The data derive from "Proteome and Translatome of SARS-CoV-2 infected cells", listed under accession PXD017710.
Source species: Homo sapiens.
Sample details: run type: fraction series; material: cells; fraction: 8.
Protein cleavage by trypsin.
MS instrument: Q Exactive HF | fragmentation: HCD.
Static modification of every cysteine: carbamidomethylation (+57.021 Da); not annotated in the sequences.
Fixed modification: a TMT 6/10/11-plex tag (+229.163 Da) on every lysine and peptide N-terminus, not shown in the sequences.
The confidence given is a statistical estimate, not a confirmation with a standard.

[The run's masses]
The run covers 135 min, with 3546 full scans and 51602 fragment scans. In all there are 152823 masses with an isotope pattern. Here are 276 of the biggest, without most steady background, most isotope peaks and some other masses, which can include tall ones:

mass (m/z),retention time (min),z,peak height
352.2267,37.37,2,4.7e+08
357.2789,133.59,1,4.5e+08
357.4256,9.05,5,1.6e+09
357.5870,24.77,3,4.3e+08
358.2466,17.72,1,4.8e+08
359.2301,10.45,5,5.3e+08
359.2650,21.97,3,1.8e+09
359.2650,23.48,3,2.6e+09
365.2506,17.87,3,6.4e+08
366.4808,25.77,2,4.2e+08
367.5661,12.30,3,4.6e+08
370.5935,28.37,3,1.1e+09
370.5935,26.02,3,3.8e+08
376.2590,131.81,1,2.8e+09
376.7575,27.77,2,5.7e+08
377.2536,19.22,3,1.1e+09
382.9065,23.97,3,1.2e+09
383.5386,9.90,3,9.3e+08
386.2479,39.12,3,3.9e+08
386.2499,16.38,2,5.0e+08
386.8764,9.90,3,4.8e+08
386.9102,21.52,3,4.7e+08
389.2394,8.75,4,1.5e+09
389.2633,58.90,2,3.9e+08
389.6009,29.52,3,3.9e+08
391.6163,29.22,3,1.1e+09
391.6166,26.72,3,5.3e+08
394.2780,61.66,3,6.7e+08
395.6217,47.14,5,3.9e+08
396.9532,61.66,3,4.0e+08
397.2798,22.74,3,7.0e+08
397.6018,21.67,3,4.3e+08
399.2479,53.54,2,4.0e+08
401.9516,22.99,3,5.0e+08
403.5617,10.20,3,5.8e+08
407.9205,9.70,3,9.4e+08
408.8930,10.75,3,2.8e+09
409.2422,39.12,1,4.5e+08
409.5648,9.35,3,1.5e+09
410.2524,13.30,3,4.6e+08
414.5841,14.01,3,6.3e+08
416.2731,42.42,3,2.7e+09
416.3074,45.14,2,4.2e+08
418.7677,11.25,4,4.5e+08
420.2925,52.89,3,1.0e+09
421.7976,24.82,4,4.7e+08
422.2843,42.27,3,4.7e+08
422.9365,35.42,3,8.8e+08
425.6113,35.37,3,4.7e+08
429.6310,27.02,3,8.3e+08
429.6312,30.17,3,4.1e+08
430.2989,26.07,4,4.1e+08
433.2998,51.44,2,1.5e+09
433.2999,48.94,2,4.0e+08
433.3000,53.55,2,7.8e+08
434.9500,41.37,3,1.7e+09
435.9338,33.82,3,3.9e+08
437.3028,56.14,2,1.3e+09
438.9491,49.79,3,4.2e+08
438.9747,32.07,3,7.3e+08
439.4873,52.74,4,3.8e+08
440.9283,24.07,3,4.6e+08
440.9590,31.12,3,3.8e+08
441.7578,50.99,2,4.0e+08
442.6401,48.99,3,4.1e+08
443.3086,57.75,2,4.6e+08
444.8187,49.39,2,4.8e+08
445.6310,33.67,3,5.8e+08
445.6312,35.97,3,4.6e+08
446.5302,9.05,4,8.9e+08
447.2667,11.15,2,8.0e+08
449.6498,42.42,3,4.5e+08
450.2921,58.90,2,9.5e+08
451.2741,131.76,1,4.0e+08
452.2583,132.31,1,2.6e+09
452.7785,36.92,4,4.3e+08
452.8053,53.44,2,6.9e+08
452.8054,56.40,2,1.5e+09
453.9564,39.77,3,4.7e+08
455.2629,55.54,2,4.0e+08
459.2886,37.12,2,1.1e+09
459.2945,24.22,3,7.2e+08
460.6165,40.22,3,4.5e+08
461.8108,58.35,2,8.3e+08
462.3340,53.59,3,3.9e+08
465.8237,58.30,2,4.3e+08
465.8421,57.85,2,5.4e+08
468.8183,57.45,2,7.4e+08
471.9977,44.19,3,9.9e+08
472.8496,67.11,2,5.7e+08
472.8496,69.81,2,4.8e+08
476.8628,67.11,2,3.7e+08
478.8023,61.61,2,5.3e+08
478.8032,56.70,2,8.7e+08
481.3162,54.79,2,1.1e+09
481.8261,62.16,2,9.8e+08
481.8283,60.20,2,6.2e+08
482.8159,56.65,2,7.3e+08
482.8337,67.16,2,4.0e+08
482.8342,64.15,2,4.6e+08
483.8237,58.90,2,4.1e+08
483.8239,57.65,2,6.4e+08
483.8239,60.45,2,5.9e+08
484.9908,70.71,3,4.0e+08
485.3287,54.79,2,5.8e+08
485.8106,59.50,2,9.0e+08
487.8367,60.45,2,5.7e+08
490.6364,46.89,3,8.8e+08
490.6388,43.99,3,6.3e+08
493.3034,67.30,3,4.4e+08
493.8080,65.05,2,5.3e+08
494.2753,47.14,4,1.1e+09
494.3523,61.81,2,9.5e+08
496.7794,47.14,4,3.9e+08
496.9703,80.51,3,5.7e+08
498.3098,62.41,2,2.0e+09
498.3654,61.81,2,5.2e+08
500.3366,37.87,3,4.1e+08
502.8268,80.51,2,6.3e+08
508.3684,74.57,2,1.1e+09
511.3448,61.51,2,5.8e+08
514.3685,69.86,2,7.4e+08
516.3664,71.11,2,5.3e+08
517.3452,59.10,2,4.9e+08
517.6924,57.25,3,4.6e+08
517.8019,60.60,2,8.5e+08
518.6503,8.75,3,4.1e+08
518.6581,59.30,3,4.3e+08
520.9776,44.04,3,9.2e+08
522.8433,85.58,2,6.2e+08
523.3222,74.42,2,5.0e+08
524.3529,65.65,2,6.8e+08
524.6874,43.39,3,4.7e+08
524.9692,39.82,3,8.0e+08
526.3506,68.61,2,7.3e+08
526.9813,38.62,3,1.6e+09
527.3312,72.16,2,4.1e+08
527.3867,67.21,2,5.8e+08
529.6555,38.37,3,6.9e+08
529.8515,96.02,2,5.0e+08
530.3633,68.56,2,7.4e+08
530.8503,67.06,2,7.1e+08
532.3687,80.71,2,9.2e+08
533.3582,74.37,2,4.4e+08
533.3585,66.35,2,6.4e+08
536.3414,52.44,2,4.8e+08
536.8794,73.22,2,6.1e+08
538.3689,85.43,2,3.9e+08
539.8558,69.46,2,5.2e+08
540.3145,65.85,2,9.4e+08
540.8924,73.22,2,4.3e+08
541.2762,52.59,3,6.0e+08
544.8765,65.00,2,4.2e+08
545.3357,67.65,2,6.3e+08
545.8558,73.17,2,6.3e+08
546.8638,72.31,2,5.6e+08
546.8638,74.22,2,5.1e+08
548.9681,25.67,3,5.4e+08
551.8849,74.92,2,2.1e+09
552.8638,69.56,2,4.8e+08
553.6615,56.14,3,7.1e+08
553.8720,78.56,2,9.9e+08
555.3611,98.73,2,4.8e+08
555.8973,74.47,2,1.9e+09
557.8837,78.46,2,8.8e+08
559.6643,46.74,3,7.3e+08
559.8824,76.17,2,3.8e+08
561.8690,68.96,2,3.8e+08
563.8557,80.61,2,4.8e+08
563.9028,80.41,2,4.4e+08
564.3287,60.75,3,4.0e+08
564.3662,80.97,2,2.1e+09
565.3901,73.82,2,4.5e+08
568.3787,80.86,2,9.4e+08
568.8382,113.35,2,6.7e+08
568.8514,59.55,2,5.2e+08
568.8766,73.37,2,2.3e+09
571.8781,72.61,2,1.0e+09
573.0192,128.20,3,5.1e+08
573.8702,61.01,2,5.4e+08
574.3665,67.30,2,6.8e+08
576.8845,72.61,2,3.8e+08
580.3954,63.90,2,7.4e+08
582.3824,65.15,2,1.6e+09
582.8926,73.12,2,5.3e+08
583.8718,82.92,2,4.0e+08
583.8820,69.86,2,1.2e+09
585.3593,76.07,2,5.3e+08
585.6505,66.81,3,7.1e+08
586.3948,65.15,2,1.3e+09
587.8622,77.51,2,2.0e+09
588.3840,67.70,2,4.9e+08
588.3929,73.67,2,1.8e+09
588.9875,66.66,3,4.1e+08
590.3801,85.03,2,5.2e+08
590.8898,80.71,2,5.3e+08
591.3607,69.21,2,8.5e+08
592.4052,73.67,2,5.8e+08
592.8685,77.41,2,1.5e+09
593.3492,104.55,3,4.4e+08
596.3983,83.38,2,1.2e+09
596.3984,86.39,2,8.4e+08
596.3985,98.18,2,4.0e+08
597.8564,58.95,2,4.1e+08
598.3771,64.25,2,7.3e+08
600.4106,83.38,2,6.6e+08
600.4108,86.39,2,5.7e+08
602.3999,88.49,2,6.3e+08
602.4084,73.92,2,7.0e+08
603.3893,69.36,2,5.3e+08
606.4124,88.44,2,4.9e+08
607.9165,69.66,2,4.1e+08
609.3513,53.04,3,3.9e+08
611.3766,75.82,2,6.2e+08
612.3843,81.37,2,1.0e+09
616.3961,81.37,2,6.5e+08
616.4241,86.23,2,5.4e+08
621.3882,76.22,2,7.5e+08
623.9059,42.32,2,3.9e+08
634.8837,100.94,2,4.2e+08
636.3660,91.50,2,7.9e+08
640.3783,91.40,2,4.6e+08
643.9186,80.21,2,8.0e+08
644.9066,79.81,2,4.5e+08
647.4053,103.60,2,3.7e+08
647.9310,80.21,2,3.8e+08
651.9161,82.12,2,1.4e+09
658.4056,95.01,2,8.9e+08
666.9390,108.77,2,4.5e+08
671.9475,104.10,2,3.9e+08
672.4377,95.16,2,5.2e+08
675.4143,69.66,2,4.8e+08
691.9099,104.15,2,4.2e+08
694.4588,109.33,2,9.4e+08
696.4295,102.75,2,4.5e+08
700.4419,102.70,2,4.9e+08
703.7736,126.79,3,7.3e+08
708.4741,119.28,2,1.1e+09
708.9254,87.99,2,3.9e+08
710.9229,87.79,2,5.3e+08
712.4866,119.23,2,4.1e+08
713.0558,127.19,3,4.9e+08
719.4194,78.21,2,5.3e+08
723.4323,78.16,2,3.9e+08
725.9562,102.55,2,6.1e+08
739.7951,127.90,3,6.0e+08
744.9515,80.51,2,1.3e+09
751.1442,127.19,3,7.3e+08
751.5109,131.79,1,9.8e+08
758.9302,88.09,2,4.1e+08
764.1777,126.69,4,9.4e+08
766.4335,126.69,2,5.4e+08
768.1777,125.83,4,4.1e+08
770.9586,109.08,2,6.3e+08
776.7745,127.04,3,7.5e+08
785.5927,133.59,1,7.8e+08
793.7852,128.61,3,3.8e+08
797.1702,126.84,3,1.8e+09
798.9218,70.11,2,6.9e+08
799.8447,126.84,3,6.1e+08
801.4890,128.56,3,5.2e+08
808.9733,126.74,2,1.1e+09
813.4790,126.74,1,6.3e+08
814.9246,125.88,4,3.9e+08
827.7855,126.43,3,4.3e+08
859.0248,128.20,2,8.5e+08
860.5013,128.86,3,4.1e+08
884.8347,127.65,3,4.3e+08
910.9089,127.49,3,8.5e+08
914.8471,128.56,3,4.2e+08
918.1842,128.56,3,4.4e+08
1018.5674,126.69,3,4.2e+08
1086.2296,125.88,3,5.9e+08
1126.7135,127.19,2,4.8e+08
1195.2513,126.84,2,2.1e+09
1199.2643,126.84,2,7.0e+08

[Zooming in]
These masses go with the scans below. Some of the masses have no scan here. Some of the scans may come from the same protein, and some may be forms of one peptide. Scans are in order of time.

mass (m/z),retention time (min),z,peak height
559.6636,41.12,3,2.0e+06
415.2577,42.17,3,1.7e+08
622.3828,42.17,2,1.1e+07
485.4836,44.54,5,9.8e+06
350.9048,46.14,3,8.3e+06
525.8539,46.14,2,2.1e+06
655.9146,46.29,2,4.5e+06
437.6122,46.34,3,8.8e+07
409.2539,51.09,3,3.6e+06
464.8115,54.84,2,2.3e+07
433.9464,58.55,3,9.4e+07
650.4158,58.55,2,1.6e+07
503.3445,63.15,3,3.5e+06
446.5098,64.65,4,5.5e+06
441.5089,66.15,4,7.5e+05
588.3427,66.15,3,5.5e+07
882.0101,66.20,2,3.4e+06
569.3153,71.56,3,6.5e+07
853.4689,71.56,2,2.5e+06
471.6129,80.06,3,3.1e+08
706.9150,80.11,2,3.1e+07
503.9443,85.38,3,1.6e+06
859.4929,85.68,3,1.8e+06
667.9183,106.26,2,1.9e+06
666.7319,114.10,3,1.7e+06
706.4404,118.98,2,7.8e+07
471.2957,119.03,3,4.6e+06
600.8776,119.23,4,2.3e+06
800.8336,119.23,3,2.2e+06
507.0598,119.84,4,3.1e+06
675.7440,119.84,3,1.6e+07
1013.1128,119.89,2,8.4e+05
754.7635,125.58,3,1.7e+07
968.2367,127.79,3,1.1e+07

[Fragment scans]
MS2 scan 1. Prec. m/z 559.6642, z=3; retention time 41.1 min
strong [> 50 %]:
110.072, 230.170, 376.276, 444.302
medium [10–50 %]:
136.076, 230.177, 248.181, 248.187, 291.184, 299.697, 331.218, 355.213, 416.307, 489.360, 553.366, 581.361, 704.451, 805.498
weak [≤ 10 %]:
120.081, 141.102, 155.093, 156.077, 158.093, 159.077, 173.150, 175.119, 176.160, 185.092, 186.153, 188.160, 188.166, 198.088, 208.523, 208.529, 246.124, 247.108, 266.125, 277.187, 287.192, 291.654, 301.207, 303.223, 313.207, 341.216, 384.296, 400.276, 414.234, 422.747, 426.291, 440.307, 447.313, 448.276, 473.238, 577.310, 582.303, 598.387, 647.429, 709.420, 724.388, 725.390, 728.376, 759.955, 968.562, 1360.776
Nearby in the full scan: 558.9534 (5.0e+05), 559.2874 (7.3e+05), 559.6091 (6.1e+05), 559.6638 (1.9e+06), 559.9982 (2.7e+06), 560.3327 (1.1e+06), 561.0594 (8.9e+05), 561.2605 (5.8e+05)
Potential peptides:
1. TLHQYTGSALK | high
Source protein: E3 ubiquitin-protein ligase UBR2 (UBR2, Q8IWV8)
Identified fragments: H immonium at 110.072 | b2 at 444.302 | tag ion at 230.170 | y1 at 376.276 | b3 at 581.361 | b1 at 331.218 | b4^2+ at 355.213 | a3 at 553.366 | y2 at 489.360 | y5 at 704.451 | Y immonium at 136.076 | b3^2+ at 291.184 | y6 at 805.498 | a2 at 416.307 | y4 at 647.429 | b2-18 at 426.291 | b4 at 709.420 | a1 at 303.223 | y7 at 968.562 | TG internal at 159.077 | HQ internal at 266.125

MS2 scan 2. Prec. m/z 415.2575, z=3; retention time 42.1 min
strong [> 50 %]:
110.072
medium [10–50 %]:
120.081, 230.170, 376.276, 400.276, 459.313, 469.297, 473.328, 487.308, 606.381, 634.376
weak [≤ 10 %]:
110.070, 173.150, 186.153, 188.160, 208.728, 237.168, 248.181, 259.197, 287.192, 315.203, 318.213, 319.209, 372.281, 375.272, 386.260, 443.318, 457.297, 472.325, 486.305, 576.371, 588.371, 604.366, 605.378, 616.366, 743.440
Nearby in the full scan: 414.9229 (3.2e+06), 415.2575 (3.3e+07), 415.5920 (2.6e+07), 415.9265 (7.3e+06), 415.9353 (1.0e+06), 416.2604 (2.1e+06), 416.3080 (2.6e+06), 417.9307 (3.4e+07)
Potential peptides:
1. GLSFHPK | high
Source protein: Coatomer subunit alpha (COPA, P53621)
Identified fragments: H immonium at 110.072 | b3 at 487.308 | y2 at 473.328 | y1 at 376.276 | a4 at 606.381 | tag ion at 230.170 | b2 at 400.276 | F immonium at 120.081 | a3 at 459.313 | b4 at 634.376 | b3-18 at 469.297 | b1 at 287.192 | a2 at 372.281 | y2^2+ at 237.168 | b4-18 at 616.366 | a1 at 259.197

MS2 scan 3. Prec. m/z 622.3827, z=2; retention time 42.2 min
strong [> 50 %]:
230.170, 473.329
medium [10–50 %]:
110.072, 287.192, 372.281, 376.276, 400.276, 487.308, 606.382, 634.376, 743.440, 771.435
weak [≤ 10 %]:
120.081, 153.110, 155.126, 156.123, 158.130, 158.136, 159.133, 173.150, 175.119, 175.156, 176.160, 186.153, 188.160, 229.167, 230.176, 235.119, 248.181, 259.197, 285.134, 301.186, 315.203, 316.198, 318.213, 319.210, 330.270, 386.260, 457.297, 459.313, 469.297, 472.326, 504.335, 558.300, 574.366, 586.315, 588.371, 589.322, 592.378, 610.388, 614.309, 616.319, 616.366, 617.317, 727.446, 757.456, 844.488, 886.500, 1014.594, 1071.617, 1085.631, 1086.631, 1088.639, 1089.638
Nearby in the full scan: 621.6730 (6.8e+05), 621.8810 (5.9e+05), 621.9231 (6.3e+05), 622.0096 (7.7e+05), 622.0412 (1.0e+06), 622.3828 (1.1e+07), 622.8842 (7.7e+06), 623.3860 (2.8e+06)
The same neutral mass as scan 2, at another charge and at about the same time. Shared peaks include scan 2's b1, b2, b3, b4, y1 and y2.
Potential peptides:
1. GLSFHPK | high
Source protein: Coatomer subunit alpha (COPA, P53621)
Identified fragments: y2 at 473.329 | tag ion at 230.170 | b3 at 487.308 | b4 at 634.376 | a5 at 743.440 | a4 at 606.382 | b5 at 771.435 | H immonium at 110.072 | y1 at 376.276 | b1 at 287.192 | b2 at 400.276 | a2 at 372.281 | b4-18 at 616.366 | a3 at 459.313 | b3-18 at 469.297 | y3 at 610.388 | HP internal at 235.119 | a1 at 259.197 | y5 at 844.488 | y3-18 at 592.378 | y4 at 757.456 | F immonium at 120.081 | FH internal at 285.134

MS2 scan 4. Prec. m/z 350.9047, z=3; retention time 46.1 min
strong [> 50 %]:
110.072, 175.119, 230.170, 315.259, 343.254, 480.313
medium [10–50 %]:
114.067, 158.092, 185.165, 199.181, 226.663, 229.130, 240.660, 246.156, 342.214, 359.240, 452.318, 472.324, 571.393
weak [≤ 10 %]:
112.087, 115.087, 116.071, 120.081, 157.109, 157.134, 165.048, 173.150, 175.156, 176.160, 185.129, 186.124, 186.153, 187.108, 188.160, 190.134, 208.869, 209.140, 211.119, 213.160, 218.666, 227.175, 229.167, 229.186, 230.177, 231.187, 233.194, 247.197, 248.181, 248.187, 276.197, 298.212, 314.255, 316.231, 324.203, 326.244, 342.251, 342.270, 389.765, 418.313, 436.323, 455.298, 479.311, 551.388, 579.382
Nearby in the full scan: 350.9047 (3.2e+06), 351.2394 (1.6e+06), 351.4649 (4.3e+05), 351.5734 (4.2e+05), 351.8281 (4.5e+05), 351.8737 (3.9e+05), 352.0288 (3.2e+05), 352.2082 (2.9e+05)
Potential peptides:
1. IHVILAR | high
Source protein: Phosphatidylcholine transfer protein (PCTP, Q9UKL6)
Identified fragments: b1 at 343.254 | H immonium at 110.072 | tag ion at 230.170 | b2 at 480.313 | y1 at 175.119 | a1 at 315.259 | y4 at 472.324 | y3 at 359.240 | y2-17 at 229.130 | a2 at 452.318 | y1-17 at 158.092 | y2 at 246.156 | b2^2+ at 240.660 | y3-17 at 342.214 | IL-28 internal at 199.181 | VI-28 internal at 185.165 | y5 at 571.393 | IL internal at 227.175 | LA internal at 185.129 | LA-28 internal at 157.134 | VI internal at 213.160 | R-17 immonium at 112.087 | b3 at 579.382 | y4-17 at 455.298 | a3 at 551.388 | ILA internal at 298.212 | VIL internal at 326.244 | y1-18 at 157.109

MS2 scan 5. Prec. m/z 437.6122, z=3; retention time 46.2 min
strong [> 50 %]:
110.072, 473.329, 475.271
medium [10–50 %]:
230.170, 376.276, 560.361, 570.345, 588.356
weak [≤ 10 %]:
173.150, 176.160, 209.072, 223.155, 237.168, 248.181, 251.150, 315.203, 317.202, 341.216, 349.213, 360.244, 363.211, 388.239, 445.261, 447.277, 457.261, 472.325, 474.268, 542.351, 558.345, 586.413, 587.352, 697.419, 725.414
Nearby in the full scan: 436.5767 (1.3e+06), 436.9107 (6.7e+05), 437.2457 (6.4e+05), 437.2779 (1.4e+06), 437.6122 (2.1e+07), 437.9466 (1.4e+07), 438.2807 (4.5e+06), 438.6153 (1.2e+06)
Potential peptides:
1. SASLHLPK | high
Source protein: Alpha-1-antitrypsin (SERPINA1, P01009)
Identified fragments: H immonium at 110.072 | b3 at 475.271 | y2 at 473.329 | b4 at 588.356 | a4 at 560.361 | y1 at 376.276 | tag ion at 230.170 | b4-18 at 570.345 | b3-18 at 457.261 | b2 at 388.239 | a3 at 447.277 | b1 at 317.202 | y2^2+ at 237.168 | LH-28 internal at 223.155 | b5^2+ at 363.211 | b5 at 725.414 | a5 at 697.419 | y3 at 586.413 | a2 at 360.244 | LH internal at 251.150

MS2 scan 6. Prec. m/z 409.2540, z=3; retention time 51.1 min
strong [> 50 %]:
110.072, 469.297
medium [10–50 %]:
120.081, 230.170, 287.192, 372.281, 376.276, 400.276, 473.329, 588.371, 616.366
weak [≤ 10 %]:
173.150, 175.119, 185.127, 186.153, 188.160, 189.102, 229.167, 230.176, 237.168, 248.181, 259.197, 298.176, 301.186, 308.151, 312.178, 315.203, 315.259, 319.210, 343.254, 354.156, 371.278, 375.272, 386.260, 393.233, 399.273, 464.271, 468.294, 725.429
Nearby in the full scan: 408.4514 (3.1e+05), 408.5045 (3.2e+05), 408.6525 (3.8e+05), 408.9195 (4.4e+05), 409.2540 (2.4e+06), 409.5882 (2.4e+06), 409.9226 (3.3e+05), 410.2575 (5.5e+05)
Relative to scan 2, the neutral mass is about 18.01 Da lighter. Shared peaks include scan 2's b1, b2, y1, y2 and y2^2+. Shifted by that mass: that scan's b3 to 469.297, b4 to 616.366.
Potential peptides:
1. GLS(-h2o)FHPK | fairly high
Source protein: Coatomer subunit alpha (COPA, P53621)
Identified fragments: H immonium at 110.072 | b3 at 469.297 | y2 at 473.329 | tag ion at 230.170 | y1 at 376.276 | b1 at 287.192 | F immonium at 120.081 | a2 at 372.281 | b2 at 400.276 | a4 at 588.371 | b4 at 616.366 | y2^2+ at 237.168 | a1 at 259.197 | S(-h2o)FH internal at 354.156

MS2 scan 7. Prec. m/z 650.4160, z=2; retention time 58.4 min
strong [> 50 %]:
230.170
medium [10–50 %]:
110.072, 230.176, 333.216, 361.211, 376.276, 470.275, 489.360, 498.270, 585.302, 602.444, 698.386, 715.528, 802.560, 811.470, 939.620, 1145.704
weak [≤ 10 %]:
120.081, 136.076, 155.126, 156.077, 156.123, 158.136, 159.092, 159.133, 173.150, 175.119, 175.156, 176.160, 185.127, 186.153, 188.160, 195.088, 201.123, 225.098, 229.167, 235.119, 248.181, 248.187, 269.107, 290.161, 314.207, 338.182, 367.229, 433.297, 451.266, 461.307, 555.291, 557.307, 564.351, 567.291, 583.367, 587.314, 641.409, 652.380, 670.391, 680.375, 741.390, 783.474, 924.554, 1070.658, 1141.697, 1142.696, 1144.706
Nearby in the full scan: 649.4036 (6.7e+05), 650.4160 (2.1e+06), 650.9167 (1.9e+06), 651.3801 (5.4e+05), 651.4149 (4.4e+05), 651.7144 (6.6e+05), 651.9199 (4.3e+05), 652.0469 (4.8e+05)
Potential peptides:
1. MHSLLIK | high
Source protein: Coatomer subunit alpha (COPA, P53621)
Identified fragments: tag ion at 230.170 | y1 at 376.276 | H immonium at 110.072 | b1 at 361.211 | b5 at 811.470 | y2 at 489.360 | b3 at 585.302 | y3 at 602.444 | b4 at 698.386 | a1 at 333.216 | y5 at 802.560 | b2 at 498.270 | y4 at 715.528 | y6 at 939.620 | a2 at 470.275 | HS internal at 225.098 | b6 at 924.554 | b4-18 at 680.375 | a3 at 557.307 | a4 at 670.391 | b3-18 at 567.291 | HSLL internal at 451.266 | HSL internal at 338.182 | a5 at 783.474 | precursor-18^2+ at 641.409 | SL internal at 201.123 | SLL internal at 314.207 | y6-18^2+ at 461.307

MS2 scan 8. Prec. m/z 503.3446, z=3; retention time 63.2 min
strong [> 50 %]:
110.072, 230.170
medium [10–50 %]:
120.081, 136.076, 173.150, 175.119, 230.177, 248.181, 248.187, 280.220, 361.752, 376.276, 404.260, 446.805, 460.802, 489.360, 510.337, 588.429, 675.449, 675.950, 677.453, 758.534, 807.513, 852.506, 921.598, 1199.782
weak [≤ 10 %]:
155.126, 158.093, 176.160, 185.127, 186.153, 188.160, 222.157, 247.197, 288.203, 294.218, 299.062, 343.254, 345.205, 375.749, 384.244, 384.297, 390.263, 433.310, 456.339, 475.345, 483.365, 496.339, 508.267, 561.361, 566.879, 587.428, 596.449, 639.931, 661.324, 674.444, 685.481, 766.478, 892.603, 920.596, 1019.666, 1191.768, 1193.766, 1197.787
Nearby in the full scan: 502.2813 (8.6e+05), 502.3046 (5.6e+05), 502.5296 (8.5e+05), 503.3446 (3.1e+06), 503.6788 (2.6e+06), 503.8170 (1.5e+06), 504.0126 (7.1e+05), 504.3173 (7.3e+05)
Potential peptides:
1. KYGIVLK | high
Source protein: General transcription factor IIF subunit 1 (GTF2F1, P35269)
Identified fragments: tag ion at 230.170 | y1 at 376.276 | b3^2+ at 404.260 | b4^2+ at 460.802 | y2 at 489.360 | y3 at 588.429 | Y immonium at 136.076 | y6 at 921.598 | b5^2+ at 510.337 | y5 at 758.534 | b3 at 807.513 | b4 at 920.596 | a4 at 892.603 | b1^2+ at 294.218 | b1 at 587.428 | b2^2+ at 375.749 | b5 at 1019.666 | b6^2+ at 566.879

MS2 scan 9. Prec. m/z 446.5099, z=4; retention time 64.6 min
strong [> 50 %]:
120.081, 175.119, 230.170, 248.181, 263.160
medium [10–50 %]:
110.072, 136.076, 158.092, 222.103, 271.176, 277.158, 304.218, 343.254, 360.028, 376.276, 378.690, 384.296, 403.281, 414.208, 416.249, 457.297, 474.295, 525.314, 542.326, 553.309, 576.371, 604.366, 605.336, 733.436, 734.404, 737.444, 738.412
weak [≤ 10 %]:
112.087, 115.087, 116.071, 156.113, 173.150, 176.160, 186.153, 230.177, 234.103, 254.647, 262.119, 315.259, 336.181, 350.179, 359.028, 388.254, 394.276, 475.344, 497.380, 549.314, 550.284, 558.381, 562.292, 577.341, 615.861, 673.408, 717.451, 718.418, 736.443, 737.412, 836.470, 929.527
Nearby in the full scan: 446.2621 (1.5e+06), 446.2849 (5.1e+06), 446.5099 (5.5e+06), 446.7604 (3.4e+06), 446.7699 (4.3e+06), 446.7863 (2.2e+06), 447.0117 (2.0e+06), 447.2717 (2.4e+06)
Potential peptides: no reliable match

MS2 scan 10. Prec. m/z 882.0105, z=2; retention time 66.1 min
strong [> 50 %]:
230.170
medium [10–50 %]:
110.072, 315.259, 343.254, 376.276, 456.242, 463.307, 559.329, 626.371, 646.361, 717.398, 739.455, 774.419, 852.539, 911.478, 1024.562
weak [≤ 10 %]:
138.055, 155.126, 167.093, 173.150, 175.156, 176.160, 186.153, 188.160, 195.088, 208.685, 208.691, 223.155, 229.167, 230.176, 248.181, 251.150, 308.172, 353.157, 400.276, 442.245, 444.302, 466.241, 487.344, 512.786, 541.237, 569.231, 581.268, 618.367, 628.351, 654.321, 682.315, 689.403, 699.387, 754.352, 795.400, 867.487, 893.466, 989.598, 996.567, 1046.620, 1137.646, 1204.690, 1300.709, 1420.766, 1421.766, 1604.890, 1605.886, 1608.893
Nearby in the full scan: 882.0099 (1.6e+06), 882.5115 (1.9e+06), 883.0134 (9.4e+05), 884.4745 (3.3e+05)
Potential peptides:
1. ITDSAGHILYSK | high
Source protein: Transmembrane emp24 domain-containing protein 10 (TMED10, P49755)
Identified fragments: tag ion at 230.170 | b3 at 559.329 | b7 at 911.478 | y2 at 463.307 | b6 at 774.419 | y4 at 739.455 | y3 at 626.371 | a1 at 315.259 | H immonium at 110.072 | b1 at 343.254 | y1 at 376.276 | b4 at 646.361 | b5 at 717.398 | b8 at 1024.562 | y5 at 852.539 | b7^2+ at 456.242 | b9 at 1137.646 | b2 at 444.302 | a5 at 689.403 | y9 at 1204.690 | GHI internal at 308.172 | y7 at 1046.620 | y6 at 989.598 | GH internal at 195.088 | a8 at 996.567 | SAGH internal at 353.157 | y11 isotope at 1421.766 | HI internal at 251.150 | b7-18 at 893.466 | y11 at 1420.766 | b10 at 1300.709 | GH-28 internal at 167.093 | b4-18 at 628.351 | HI-28 internal at 223.155 | a4 at 618.367 | b5-18 at 699.387 | b8^2+ at 512.786

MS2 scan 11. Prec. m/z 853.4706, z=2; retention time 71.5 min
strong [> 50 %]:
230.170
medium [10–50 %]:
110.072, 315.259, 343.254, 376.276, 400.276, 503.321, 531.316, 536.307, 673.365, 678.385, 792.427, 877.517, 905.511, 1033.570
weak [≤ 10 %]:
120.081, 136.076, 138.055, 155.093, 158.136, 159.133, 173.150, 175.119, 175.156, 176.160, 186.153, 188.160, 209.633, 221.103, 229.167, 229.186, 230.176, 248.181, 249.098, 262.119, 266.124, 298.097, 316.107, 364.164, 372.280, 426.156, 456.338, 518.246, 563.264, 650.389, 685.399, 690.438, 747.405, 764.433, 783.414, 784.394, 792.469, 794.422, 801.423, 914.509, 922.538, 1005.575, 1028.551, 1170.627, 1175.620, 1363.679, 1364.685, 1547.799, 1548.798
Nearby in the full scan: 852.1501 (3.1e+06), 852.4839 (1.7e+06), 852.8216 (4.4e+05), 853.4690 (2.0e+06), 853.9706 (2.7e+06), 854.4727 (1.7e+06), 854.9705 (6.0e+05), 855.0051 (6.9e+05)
Potential peptides:
1. LGMFNIQHCK | high
Source protein: Alpha-1-antitrypsin (SERPINA1, P01009)
Identified fragments: tag ion at 230.170 | b5 at 792.427 | y2 at 536.307 | b2 at 400.276 | y1 at 376.276 | H immonium at 110.072 | b3 at 531.316 | y3 at 673.365 | b1 at 343.254 | a1 at 315.259 | b6 at 905.511 | b7 at 1033.570 | a3 at 503.321 | b4 at 678.385 | a6 at 877.517 | a4 at 650.389 | y4 at 801.423 | y4-17 at 784.394 | a5 at 764.433 | y4-18 at 783.414 | HC internal at 298.097 | F immonium at 120.081 | y5 at 914.509 | a7 at 1005.575 | y6 at 1028.551 | FN internal at 262.119 | y9 isotope at 1364.685 | b8 at 1170.627 | a2 at 372.280 | y7 at 1175.620 | y9 at 1363.679 | QH internal at 266.124 | QHC internal at 426.156

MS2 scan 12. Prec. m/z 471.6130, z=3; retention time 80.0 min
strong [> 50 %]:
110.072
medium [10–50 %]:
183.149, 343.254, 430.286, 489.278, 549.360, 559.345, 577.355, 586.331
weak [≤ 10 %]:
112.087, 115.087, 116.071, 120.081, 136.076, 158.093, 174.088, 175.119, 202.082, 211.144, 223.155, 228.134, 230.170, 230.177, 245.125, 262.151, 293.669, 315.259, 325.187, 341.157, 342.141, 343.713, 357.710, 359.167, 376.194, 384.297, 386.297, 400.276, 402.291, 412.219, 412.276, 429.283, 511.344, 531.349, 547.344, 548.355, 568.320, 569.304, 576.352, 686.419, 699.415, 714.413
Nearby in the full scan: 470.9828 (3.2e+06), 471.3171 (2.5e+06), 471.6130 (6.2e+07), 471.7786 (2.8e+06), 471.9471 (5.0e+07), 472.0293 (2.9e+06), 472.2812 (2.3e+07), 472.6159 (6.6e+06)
Potential peptides:
1. ISFHLPINSR | high
Source protein: Transmembrane emp24 domain-containing protein 10 (TMED10, P49755)
Identified fragments: H immonium at 110.072 | b3 at 577.355 | y5 at 586.331 | b2 at 430.286 | a3 at 549.360 | LP-28 internal at 183.149 | b3-18 at 559.345 | b1 at 343.254 | y4 at 489.278 | tag ion at 230.170 | y3 at 376.194 | y1 at 175.119 | LP internal at 211.144 | y3-17 at 359.167 | b2-18 at 412.276 | a4 at 686.419 | a1 at 315.259 | b4 at 714.413 | PIN internal at 325.187 | F immonium at 120.081 | y5-17 at 569.304 | y1-17 at 158.093 | y6 at 699.415 | NS internal at 202.082 | a2 at 402.291 | y2-17 at 245.125 | y2 at 262.151 | y5-18 at 568.320 | y5^2+ at 293.669 | b4^2+ at 357.710 | R-17 immonium at 112.087 | PINS internal at 412.219 | IN internal at 228.134 | NS-28 internal at 174.088

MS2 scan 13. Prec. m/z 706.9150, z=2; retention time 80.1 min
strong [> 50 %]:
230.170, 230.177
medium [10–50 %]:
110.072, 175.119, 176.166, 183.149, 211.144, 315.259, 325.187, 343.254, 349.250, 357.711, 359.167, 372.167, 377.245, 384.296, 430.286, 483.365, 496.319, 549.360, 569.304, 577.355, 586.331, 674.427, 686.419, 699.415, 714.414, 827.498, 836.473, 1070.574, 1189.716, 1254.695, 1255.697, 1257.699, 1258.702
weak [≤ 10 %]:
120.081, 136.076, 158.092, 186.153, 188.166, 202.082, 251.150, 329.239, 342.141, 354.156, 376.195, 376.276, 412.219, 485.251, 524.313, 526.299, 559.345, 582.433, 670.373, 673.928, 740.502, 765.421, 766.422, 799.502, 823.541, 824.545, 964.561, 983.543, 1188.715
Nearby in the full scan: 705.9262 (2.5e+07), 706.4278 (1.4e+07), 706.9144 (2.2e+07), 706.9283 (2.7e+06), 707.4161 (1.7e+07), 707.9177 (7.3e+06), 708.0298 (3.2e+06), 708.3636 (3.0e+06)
Same neutral mass as scan 12, in a different charge state and at about the same time. The peaks in common include that scan's b1, b2, b3, b4, y1, y3, y5 and y6.
Potential peptides:
1. ISFHLPINSR | high
Source protein: Transmembrane emp24 domain-containing protein 10 (TMED10, P49755)
Identified fragments: tag ion at 230.170 | H immonium at 110.072 | b4 at 714.414 | b3 at 577.355 | y5 at 586.331 | a4 at 686.419 | b2 at 430.286 | y9 at 1070.574 | b1 at 343.254 | a1 at 315.259 | SFH internal at 372.167 | y1 at 175.119 | y6 at 699.415 | PIN internal at 325.187 | y5-17 at 569.304 | y3-17 at 359.167 | a3 at 549.360 | b5 at 827.498 | y7 at 836.473 | SFHL internal at 485.251 | F immonium at 120.081 | SFH-18 internal at 354.156 | a5 at 799.502 | y8 at 983.543 | b3-18 at 559.345 | y1-17 at 158.092 | PINS internal at 412.219 | y3 at 376.195

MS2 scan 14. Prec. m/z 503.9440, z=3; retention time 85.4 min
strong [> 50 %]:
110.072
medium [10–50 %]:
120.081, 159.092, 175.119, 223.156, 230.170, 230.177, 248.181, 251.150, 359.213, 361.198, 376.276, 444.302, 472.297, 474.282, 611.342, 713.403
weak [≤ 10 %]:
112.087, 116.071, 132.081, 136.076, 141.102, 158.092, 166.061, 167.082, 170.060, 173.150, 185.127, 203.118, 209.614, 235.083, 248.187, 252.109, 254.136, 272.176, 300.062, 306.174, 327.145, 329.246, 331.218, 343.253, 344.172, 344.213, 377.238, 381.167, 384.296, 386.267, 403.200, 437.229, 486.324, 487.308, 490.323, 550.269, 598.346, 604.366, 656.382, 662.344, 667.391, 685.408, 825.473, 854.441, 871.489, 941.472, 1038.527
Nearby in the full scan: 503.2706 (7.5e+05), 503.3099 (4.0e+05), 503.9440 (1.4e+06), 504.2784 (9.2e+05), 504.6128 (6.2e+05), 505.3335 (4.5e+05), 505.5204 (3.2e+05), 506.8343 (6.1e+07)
Potential peptides:
1. EIPSGWHLWR | high
Source protein: E3 ubiquitin-protein ligase UBR2 (UBR2, Q8IWV8)
Identified fragments: H immonium at 110.072 | b1 at 359.213 | W immonium at 159.092 | b2 at 472.297 | y1 at 175.119 | tag ion at 230.170 | y3 at 474.282 | y4 at 611.342 | HL internal at 251.150 | y2 at 361.198 | a2 at 444.302 | b5 at 713.403 | HL-28 internal at 223.156 | a1 at 331.218 | y4^2+ at 306.174 | y2-17 at 344.172 | b4 at 656.382 | y1-17 at 158.092 | y6 at 854.441 | y7 at 941.472 | GWH internal at 381.167 | y8 at 1038.527 | WHL internal at 437.229 | a5 at 685.408 | R-17 immonium at 112.087

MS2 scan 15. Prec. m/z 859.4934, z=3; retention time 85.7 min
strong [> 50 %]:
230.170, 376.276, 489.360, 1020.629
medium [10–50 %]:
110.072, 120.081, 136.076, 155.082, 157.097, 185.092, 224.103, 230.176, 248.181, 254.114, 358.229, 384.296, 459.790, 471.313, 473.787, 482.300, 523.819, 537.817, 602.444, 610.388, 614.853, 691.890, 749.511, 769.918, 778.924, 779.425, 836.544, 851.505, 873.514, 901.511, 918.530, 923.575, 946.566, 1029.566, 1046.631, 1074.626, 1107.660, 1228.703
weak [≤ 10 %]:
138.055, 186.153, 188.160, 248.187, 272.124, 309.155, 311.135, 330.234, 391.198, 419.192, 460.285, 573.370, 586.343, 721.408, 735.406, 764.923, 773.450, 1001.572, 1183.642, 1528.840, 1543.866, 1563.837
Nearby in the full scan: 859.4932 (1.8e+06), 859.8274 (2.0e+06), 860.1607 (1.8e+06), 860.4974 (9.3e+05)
Potential peptides: not identified

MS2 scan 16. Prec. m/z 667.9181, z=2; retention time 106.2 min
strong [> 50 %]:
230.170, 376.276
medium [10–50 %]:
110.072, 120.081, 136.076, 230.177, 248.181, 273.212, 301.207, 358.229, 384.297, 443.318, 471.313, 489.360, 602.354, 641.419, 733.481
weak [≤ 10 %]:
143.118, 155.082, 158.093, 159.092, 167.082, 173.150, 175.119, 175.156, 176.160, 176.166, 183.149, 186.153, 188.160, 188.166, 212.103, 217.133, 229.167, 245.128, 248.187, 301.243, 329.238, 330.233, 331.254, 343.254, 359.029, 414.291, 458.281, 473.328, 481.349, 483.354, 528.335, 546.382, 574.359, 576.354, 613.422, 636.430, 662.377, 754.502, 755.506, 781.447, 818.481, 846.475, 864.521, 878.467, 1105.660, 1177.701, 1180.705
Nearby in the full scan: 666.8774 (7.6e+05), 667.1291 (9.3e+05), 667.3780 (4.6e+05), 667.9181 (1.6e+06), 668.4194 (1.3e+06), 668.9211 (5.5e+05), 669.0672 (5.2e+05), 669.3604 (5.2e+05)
Potential peptides:
1. AGIMPFLK | high
Source protein: E3 ubiquitin-protein ligase UBR2 (UBR2, Q8IWV8)
Identified fragments: tag ion at 230.170 | y1 at 376.276 | F immonium at 120.081 | b3 at 471.313 | b2 at 358.229 | y4 at 733.481 | a3 at 443.318 | b4 at 602.354 | y2 at 489.360 | b1 at 301.207 | a1 at 273.212 | y5 at 864.521 | PF internal at 245.128 | b6 at 846.475 | a4 at 574.359 | a6 at 818.481 | y3 at 636.430 | PF-28 internal at 217.133 | a2 at 330.233

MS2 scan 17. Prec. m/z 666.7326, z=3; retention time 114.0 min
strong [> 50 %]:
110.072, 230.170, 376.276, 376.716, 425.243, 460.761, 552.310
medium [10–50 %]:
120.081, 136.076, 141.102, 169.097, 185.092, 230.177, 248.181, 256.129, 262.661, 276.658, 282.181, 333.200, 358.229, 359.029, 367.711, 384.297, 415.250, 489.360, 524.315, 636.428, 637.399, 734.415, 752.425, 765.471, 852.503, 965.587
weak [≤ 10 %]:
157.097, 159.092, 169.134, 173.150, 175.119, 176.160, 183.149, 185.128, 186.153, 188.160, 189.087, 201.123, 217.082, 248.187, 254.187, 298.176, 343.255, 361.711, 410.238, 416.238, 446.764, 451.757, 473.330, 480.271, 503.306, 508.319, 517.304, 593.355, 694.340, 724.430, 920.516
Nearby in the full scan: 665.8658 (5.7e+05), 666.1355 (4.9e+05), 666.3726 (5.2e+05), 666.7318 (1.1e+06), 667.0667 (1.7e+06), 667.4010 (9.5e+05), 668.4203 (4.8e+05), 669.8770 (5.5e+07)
Potential peptides:
1. QGHISPALLSEFLK | high
Source protein: Cytochrome b5 reductase 4 (CYB5R4, Q7L1T6)
Identified fragments: b3 at 552.310 | y1 at 376.276 | tag ion at 230.170 | b5^2+ at 376.716 | H immonium at 110.072 | b6^2+ at 425.243 | b7^2+ at 460.761 | F immonium at 120.081 | y2 at 489.360 | b5-18^2+ at 367.711 | PA internal at 169.097 | b5 at 752.425 | y3 at 636.428 | y5 at 852.503 | b3^2+ at 276.658 | a3 at 524.315 | SPA internal at 256.129 | PA-28 internal at 141.102 | b2 at 415.250 | PAL internal at 282.181 | b1 at 358.229 | b5-18 at 734.415 | SP internal at 185.092 | b4^2+ at 333.200 | y6 at 965.587 | y4 at 765.471 | b7 at 920.516 | SE internal at 217.082 | IS internal at 201.123 | b6-18^2+ at 416.238 | b8^2+ at 517.304 | a5 at 724.430 | AL internal at 185.128 | ISP internal at 298.176 | b7-18^2+ at 451.757 | SP-28 internal at 157.097 | SE-28 internal at 189.087

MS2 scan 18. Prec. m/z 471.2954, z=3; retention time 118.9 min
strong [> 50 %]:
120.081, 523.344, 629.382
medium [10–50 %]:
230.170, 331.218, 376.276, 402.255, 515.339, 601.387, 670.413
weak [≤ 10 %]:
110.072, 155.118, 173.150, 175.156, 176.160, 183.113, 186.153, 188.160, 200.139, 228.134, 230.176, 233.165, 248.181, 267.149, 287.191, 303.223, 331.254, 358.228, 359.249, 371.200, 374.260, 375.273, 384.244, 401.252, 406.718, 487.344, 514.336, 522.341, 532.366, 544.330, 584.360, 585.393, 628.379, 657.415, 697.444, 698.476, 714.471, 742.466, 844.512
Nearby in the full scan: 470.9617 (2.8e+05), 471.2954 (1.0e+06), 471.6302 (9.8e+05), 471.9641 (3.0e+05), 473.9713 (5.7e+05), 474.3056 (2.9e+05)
Potential peptides:
1. TALNLFFK | high
Source protein: Coatomer subunit alpha (COPA, P53621)
Identified fragments: F immonium at 120.081 | b4 at 629.382 | y2 at 523.344 | b2 at 402.255 | b3 at 515.339 | y1 at 376.276 | tag ion at 230.170 | y3 at 670.413 | a4 at 601.387 | b1 at 331.218 | b5 at 742.466 | a2 at 374.260 | a3 at 487.344 | a5 at 714.471 | a1 at 303.223 | b2-18 at 384.244 | LN-28 internal at 200.139 | y1-17 at 359.249 | LN internal at 228.134

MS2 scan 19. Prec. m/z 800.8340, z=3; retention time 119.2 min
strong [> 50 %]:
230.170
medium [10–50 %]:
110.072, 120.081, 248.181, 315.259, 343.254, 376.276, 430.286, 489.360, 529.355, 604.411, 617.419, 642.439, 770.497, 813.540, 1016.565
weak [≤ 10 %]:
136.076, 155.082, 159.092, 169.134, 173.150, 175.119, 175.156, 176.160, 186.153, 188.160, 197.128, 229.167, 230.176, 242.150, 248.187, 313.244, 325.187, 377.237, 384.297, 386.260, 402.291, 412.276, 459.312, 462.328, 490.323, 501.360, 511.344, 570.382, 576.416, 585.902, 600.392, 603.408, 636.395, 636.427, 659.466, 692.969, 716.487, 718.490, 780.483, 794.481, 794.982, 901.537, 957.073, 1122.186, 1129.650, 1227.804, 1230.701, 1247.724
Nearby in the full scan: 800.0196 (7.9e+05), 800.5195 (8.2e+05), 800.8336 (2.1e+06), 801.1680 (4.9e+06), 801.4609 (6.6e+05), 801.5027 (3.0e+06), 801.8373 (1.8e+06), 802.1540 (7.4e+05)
Potential peptides:
1. LSVLQMDITKPVQIK | high
Source protein: 17-beta-hydroxysteroid dehydrogenase type 2 (HSD17B2, P37059)
Identified fragments: tag ion at 230.170 | y5 at 813.540 | y1 at 376.276 | b2 at 430.286 | b3 at 529.355 | b1 at 343.254 | b7 at 1016.565 | b4 at 642.439 | a1 at 315.259 | b5 at 770.497 | y3 at 617.419 | y2 at 489.360 | a3 at 501.360 | y8^2+ at 692.969 | PVQ internal at 325.187 | b10^2+ isotope at 794.982 | b8 at 1129.650 | LQ internal at 242.150 | b10^2+ at 794.481 | PV-28 internal at 169.134 | b3-18 at 511.344 | y3-17 at 600.392 | PV internal at 197.128 | a2 at 402.291 | y4 at 716.487 | y6^2+ at 585.902 | b2-18 at 412.276 | b6 at 901.537 | TK internal at 459.312 | b9 at 1230.701 | y7^2+ at 636.427

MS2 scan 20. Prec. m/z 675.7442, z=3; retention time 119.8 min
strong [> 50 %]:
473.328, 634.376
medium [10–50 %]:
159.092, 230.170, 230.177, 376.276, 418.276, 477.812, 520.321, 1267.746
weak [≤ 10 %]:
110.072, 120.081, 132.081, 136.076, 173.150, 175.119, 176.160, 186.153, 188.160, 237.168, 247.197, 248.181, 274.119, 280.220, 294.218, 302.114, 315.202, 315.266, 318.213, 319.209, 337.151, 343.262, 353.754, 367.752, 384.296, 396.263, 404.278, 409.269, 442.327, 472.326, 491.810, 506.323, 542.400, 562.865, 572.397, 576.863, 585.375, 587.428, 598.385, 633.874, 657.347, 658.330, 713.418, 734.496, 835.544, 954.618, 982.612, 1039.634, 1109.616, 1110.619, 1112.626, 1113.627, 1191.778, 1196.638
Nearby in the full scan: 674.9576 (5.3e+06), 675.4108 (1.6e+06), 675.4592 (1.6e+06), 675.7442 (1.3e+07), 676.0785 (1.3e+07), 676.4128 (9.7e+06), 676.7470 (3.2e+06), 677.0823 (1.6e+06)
Potential peptides:
1. KFTFGLDWVPK | high
Source protein: Ubiquitin carboxyl-terminal hydrolase 5 (USP5, P45974) (or a close relative)
Identified fragments: y2 at 473.328 | b7^2+ at 634.376 | tag ion at 230.170 | y1 at 376.276 | W immonium at 159.092 | b5^2+ at 520.321 | b7 at 1267.746 | b3^2+ at 418.276 | F immonium at 120.081 | b1 at 587.428 | b4^2+ at 491.810 | b5 at 1039.634 | y3 at 572.397 | b6^2+ at 576.863 | y2^2+ at 237.168 | b2^2+ at 367.752 | b2 at 734.496 | b1^2+ at 294.218 | b3 at 835.544 | DW-28 internal at 274.119 | b3-18^2+ at 409.269 | DW internal at 302.114 | b4 at 982.612 | a4 at 954.618

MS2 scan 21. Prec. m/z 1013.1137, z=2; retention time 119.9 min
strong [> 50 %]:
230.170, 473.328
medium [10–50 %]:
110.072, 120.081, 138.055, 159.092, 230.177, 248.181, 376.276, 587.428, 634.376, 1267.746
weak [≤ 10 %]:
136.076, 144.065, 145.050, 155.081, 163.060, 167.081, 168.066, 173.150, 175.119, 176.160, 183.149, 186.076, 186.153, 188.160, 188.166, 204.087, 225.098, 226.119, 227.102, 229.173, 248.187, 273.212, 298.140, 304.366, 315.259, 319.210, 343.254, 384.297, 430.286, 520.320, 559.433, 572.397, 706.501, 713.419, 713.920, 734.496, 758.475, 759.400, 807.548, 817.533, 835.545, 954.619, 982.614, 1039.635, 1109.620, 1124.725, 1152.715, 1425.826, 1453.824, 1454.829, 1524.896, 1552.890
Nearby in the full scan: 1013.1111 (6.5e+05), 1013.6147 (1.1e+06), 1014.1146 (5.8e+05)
Same neutral mass as scan 20, in a different charge state and at about the same time. The peaks in common include scan 20's b4, b5, b5^2+, b7, b7^2+, y1, y2 and y3.
Potential peptides:
1. KFTFGLDWVPK | high
Source protein: Ubiquitin carboxyl-terminal hydrolase 5 (USP5, P45974) (or a close relative)
Identified fragments: tag ion at 230.170 | y2 at 473.328 | b7^2+ at 634.376 | b7 at 1267.746 | y1 at 376.276 | b1 at 587.428 | F immonium at 120.081 | W immonium at 159.092 | a1 at 559.433 | a2 at 706.501 | a8 at 1425.826 | b2 at 734.496 | a4 at 954.619 | b3 at 835.545 | a6 at 1124.725 | b4 at 982.614 | b8 isotope at 1454.829 | b8 at 1453.824 | b5 at 1039.635 | a3 at 807.548 | a9 at 1524.896 | b9 at 1552.890 | y4 at 758.475 | y3 at 572.397 | b3-18 at 817.533 | b6 at 1152.715 | b5^2+ at 520.320

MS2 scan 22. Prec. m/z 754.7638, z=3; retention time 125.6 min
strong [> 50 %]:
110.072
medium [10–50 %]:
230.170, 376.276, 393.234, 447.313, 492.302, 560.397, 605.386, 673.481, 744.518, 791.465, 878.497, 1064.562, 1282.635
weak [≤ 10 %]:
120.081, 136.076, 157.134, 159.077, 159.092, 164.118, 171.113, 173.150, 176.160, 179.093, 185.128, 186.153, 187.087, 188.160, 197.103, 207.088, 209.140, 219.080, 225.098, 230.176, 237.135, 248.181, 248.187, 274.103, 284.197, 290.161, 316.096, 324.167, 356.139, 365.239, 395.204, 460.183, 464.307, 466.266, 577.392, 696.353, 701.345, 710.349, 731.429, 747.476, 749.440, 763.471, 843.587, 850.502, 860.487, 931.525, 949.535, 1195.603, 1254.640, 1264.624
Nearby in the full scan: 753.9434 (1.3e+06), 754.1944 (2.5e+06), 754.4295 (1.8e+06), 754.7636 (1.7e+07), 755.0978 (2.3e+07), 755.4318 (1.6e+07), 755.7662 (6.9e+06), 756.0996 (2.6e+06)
Potential peptides:
1. YVIWSADMSHVALLAK | high
Source protein: Coatomer subunit alpha (COPA, P53621)
Identified fragments: H immonium at 110.072 | b3 at 605.386 | tag ion at 230.170 | b7 at 1064.562 | b2 at 492.302 | y2 at 447.313 | y5 at 744.518 | y1 at 376.276 | y3 at 560.397 | b1 at 393.234 | b4 at 791.465 | y4 at 673.481 | b9 at 1282.635 | b5 at 878.497 | W immonium at 159.092 | y6 at 843.587 | b8 at 1195.603 | b9-18 at 1264.624 | HV-28 internal at 209.140 | SH-28 internal at 197.103 | a1 at 365.239 | SH internal at 225.098 | b5-18 at 860.487 | SAD internal at 274.103 | a2 at 464.307 | HV internal at 237.135 | b6 at 949.535 | a3 at 577.392 | a4 at 763.471 | b10-18^2+ at 701.345 | WSAD internal at 460.183 | a9 at 1254.640 | Y immonium at 136.076 | b10^2+ at 710.349 | AL internal at 185.128 | b6-18 at 931.525 | SHV internal at 324.167 | SH-18 internal at 207.088 | SA internal at 159.077 | VA internal at 171.113 | MS internal at 219.080 | MSH internal at 356.139 | a5 at 850.502 | AL-28 internal at 157.134 | VAL internal at 284.197 | SHVA internal at 395.204

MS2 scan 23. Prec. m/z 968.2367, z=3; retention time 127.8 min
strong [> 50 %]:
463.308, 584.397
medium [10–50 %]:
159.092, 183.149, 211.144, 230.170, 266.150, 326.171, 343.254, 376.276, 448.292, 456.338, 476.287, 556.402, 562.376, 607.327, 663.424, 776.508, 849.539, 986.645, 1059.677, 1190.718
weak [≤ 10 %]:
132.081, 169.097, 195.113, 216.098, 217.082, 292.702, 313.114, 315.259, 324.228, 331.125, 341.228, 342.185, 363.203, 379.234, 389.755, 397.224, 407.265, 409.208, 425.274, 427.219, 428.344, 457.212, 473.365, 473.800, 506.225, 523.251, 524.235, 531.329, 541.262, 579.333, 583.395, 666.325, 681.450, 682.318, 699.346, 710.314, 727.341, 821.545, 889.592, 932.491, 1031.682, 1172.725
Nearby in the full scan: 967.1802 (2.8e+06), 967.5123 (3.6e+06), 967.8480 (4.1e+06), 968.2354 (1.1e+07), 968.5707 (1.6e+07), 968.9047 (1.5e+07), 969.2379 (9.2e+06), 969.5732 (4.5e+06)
Potential peptides:
1. LLQPPAPIMPLDTNWPLLTVSK | high
Source protein: Coatomer subunit alpha (COPA, P53621)
Identified fragments: b3 at 584.397 | y2 at 463.308 | PI-28 internal at 183.149 | PI internal at 211.144 | y7 at 986.645 | y4 at 663.424 | b6 at 849.539 | b2 at 456.338 | tag ion at 230.170 | b1 at 343.254 | y3 at 562.376 | y1 at 376.276 | PLD internal at 326.171 | y5 at 776.508 | PPA internal at 266.150 | W immonium at 159.092 | PPAPIM internal at 607.327 | b9 at 1190.718 | a3 at 556.402 | b8 at 1059.677 | PPAPI internal at 476.287 | a1 at 315.259 | a6 at 821.545 | PLLT internal at 425.274 | y6 at 889.592 | PLDTN internal at 541.262 | PIM internal at 342.185 | b4 at 681.450 | PLL internal at 324.228 | PLDT internal at 427.219 | PLDTNW internal at 727.341 | a2 at 428.344 | a8 at 1031.682 | PPAP internal at 363.203 | MPLD internal at 457.212 | y8 at 1172.725 | PP internal at 195.113 | WPL internal at 397.224 | DT internal at 217.082 | TN internal at 216.098 | PA internal at 169.097 | PAPI internal at 379.234 | DTN-18 internal at 313.114 | DTN internal at 331.125

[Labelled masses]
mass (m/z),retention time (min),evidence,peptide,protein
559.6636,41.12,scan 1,TLHQYTGSALK,UBR2
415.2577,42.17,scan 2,GLSFHPK,COPA
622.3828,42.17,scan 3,GLSFHPK,COPA
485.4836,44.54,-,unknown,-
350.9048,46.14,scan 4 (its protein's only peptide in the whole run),IHVILAR,PCTP (rests on one peptide)
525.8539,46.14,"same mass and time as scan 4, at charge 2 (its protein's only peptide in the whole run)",IHVILAR,PCTP (rests on one peptide)
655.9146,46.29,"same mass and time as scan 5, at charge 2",SASLHLPK,SERPINA1
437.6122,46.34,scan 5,SASLHLPK,SERPINA1
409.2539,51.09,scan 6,GLS(-h2o)FHPK,COPA
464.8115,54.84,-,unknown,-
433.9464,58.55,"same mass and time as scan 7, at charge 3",MHSLLIK,COPA
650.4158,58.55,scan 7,MHSLLIK,COPA
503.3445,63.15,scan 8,KYGIVLK,GTF2F1
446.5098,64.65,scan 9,unknown,-
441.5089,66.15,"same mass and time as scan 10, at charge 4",ITDSAGHILYSK,TMED10
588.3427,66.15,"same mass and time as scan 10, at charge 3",ITDSAGHILYSK,TMED10
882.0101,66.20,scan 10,ITDSAGHILYSK,TMED10
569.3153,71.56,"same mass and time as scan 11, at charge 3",LGMFNIQHCK,SERPINA1
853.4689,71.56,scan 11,LGMFNIQHCK,SERPINA1
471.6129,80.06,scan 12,ISFHLPINSR,TMED10
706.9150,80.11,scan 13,ISFHLPINSR,TMED10
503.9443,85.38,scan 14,EIPSGWHLWR,UBR2
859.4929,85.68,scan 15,unknown,-
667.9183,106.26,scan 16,AGIMPFLK,UBR2
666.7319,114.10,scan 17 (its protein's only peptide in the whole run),QGHISPALLSEFLK,CYB5R4 (rests on one peptide)
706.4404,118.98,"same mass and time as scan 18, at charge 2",TALNLFFK,COPA
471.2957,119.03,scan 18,TALNLFFK,COPA
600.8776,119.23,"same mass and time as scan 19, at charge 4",LSVLQMDITKPVQIK,HSD17B2
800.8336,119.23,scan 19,LSVLQMDITKPVQIK,HSD17B2
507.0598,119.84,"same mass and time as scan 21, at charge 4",KFTFGLDWVPK,USP5 (or a close relative)
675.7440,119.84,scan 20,KFTFGLDWVPK,USP5 (or a close relative)
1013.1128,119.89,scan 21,KFTFGLDWVPK,USP5 (or a close relative)
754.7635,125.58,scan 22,YVIWSADMSHVALLAK,COPA
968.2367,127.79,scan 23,LLQPPAPIMPLDTNWPLLTVSK,COPA

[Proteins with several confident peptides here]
- Scans 1, 14 and 16: 3 peptides of E3 ubiquitin-protein ligase UBR2 (UBR2, Q8IWV8). These scans cover residues 1486-1506 and 1510-1517 of its 1755 residues.
- Scans 2, 3, 6, 7, 18, 22 and 23: 5 peptides of Coatomer subunit alpha (COPA, P53621). These scans cover residues 14-20, 432-438, 493-508, 794-815 and 1107-1114 of its 1224 residues.
- Scans 5 and 11: 2 peptides of Alpha-1-antitrypsin (SERPINA1, P01009). These scans cover residues 248-257 and 307-314 of its 418 residues.
- Scans 10, 12 and 13: 2 peptides of Transmembrane emp24 domain-containing protein 10 (TMED10, P49755). These scans cover residues 32-41 and 76-87 of its 219 residues.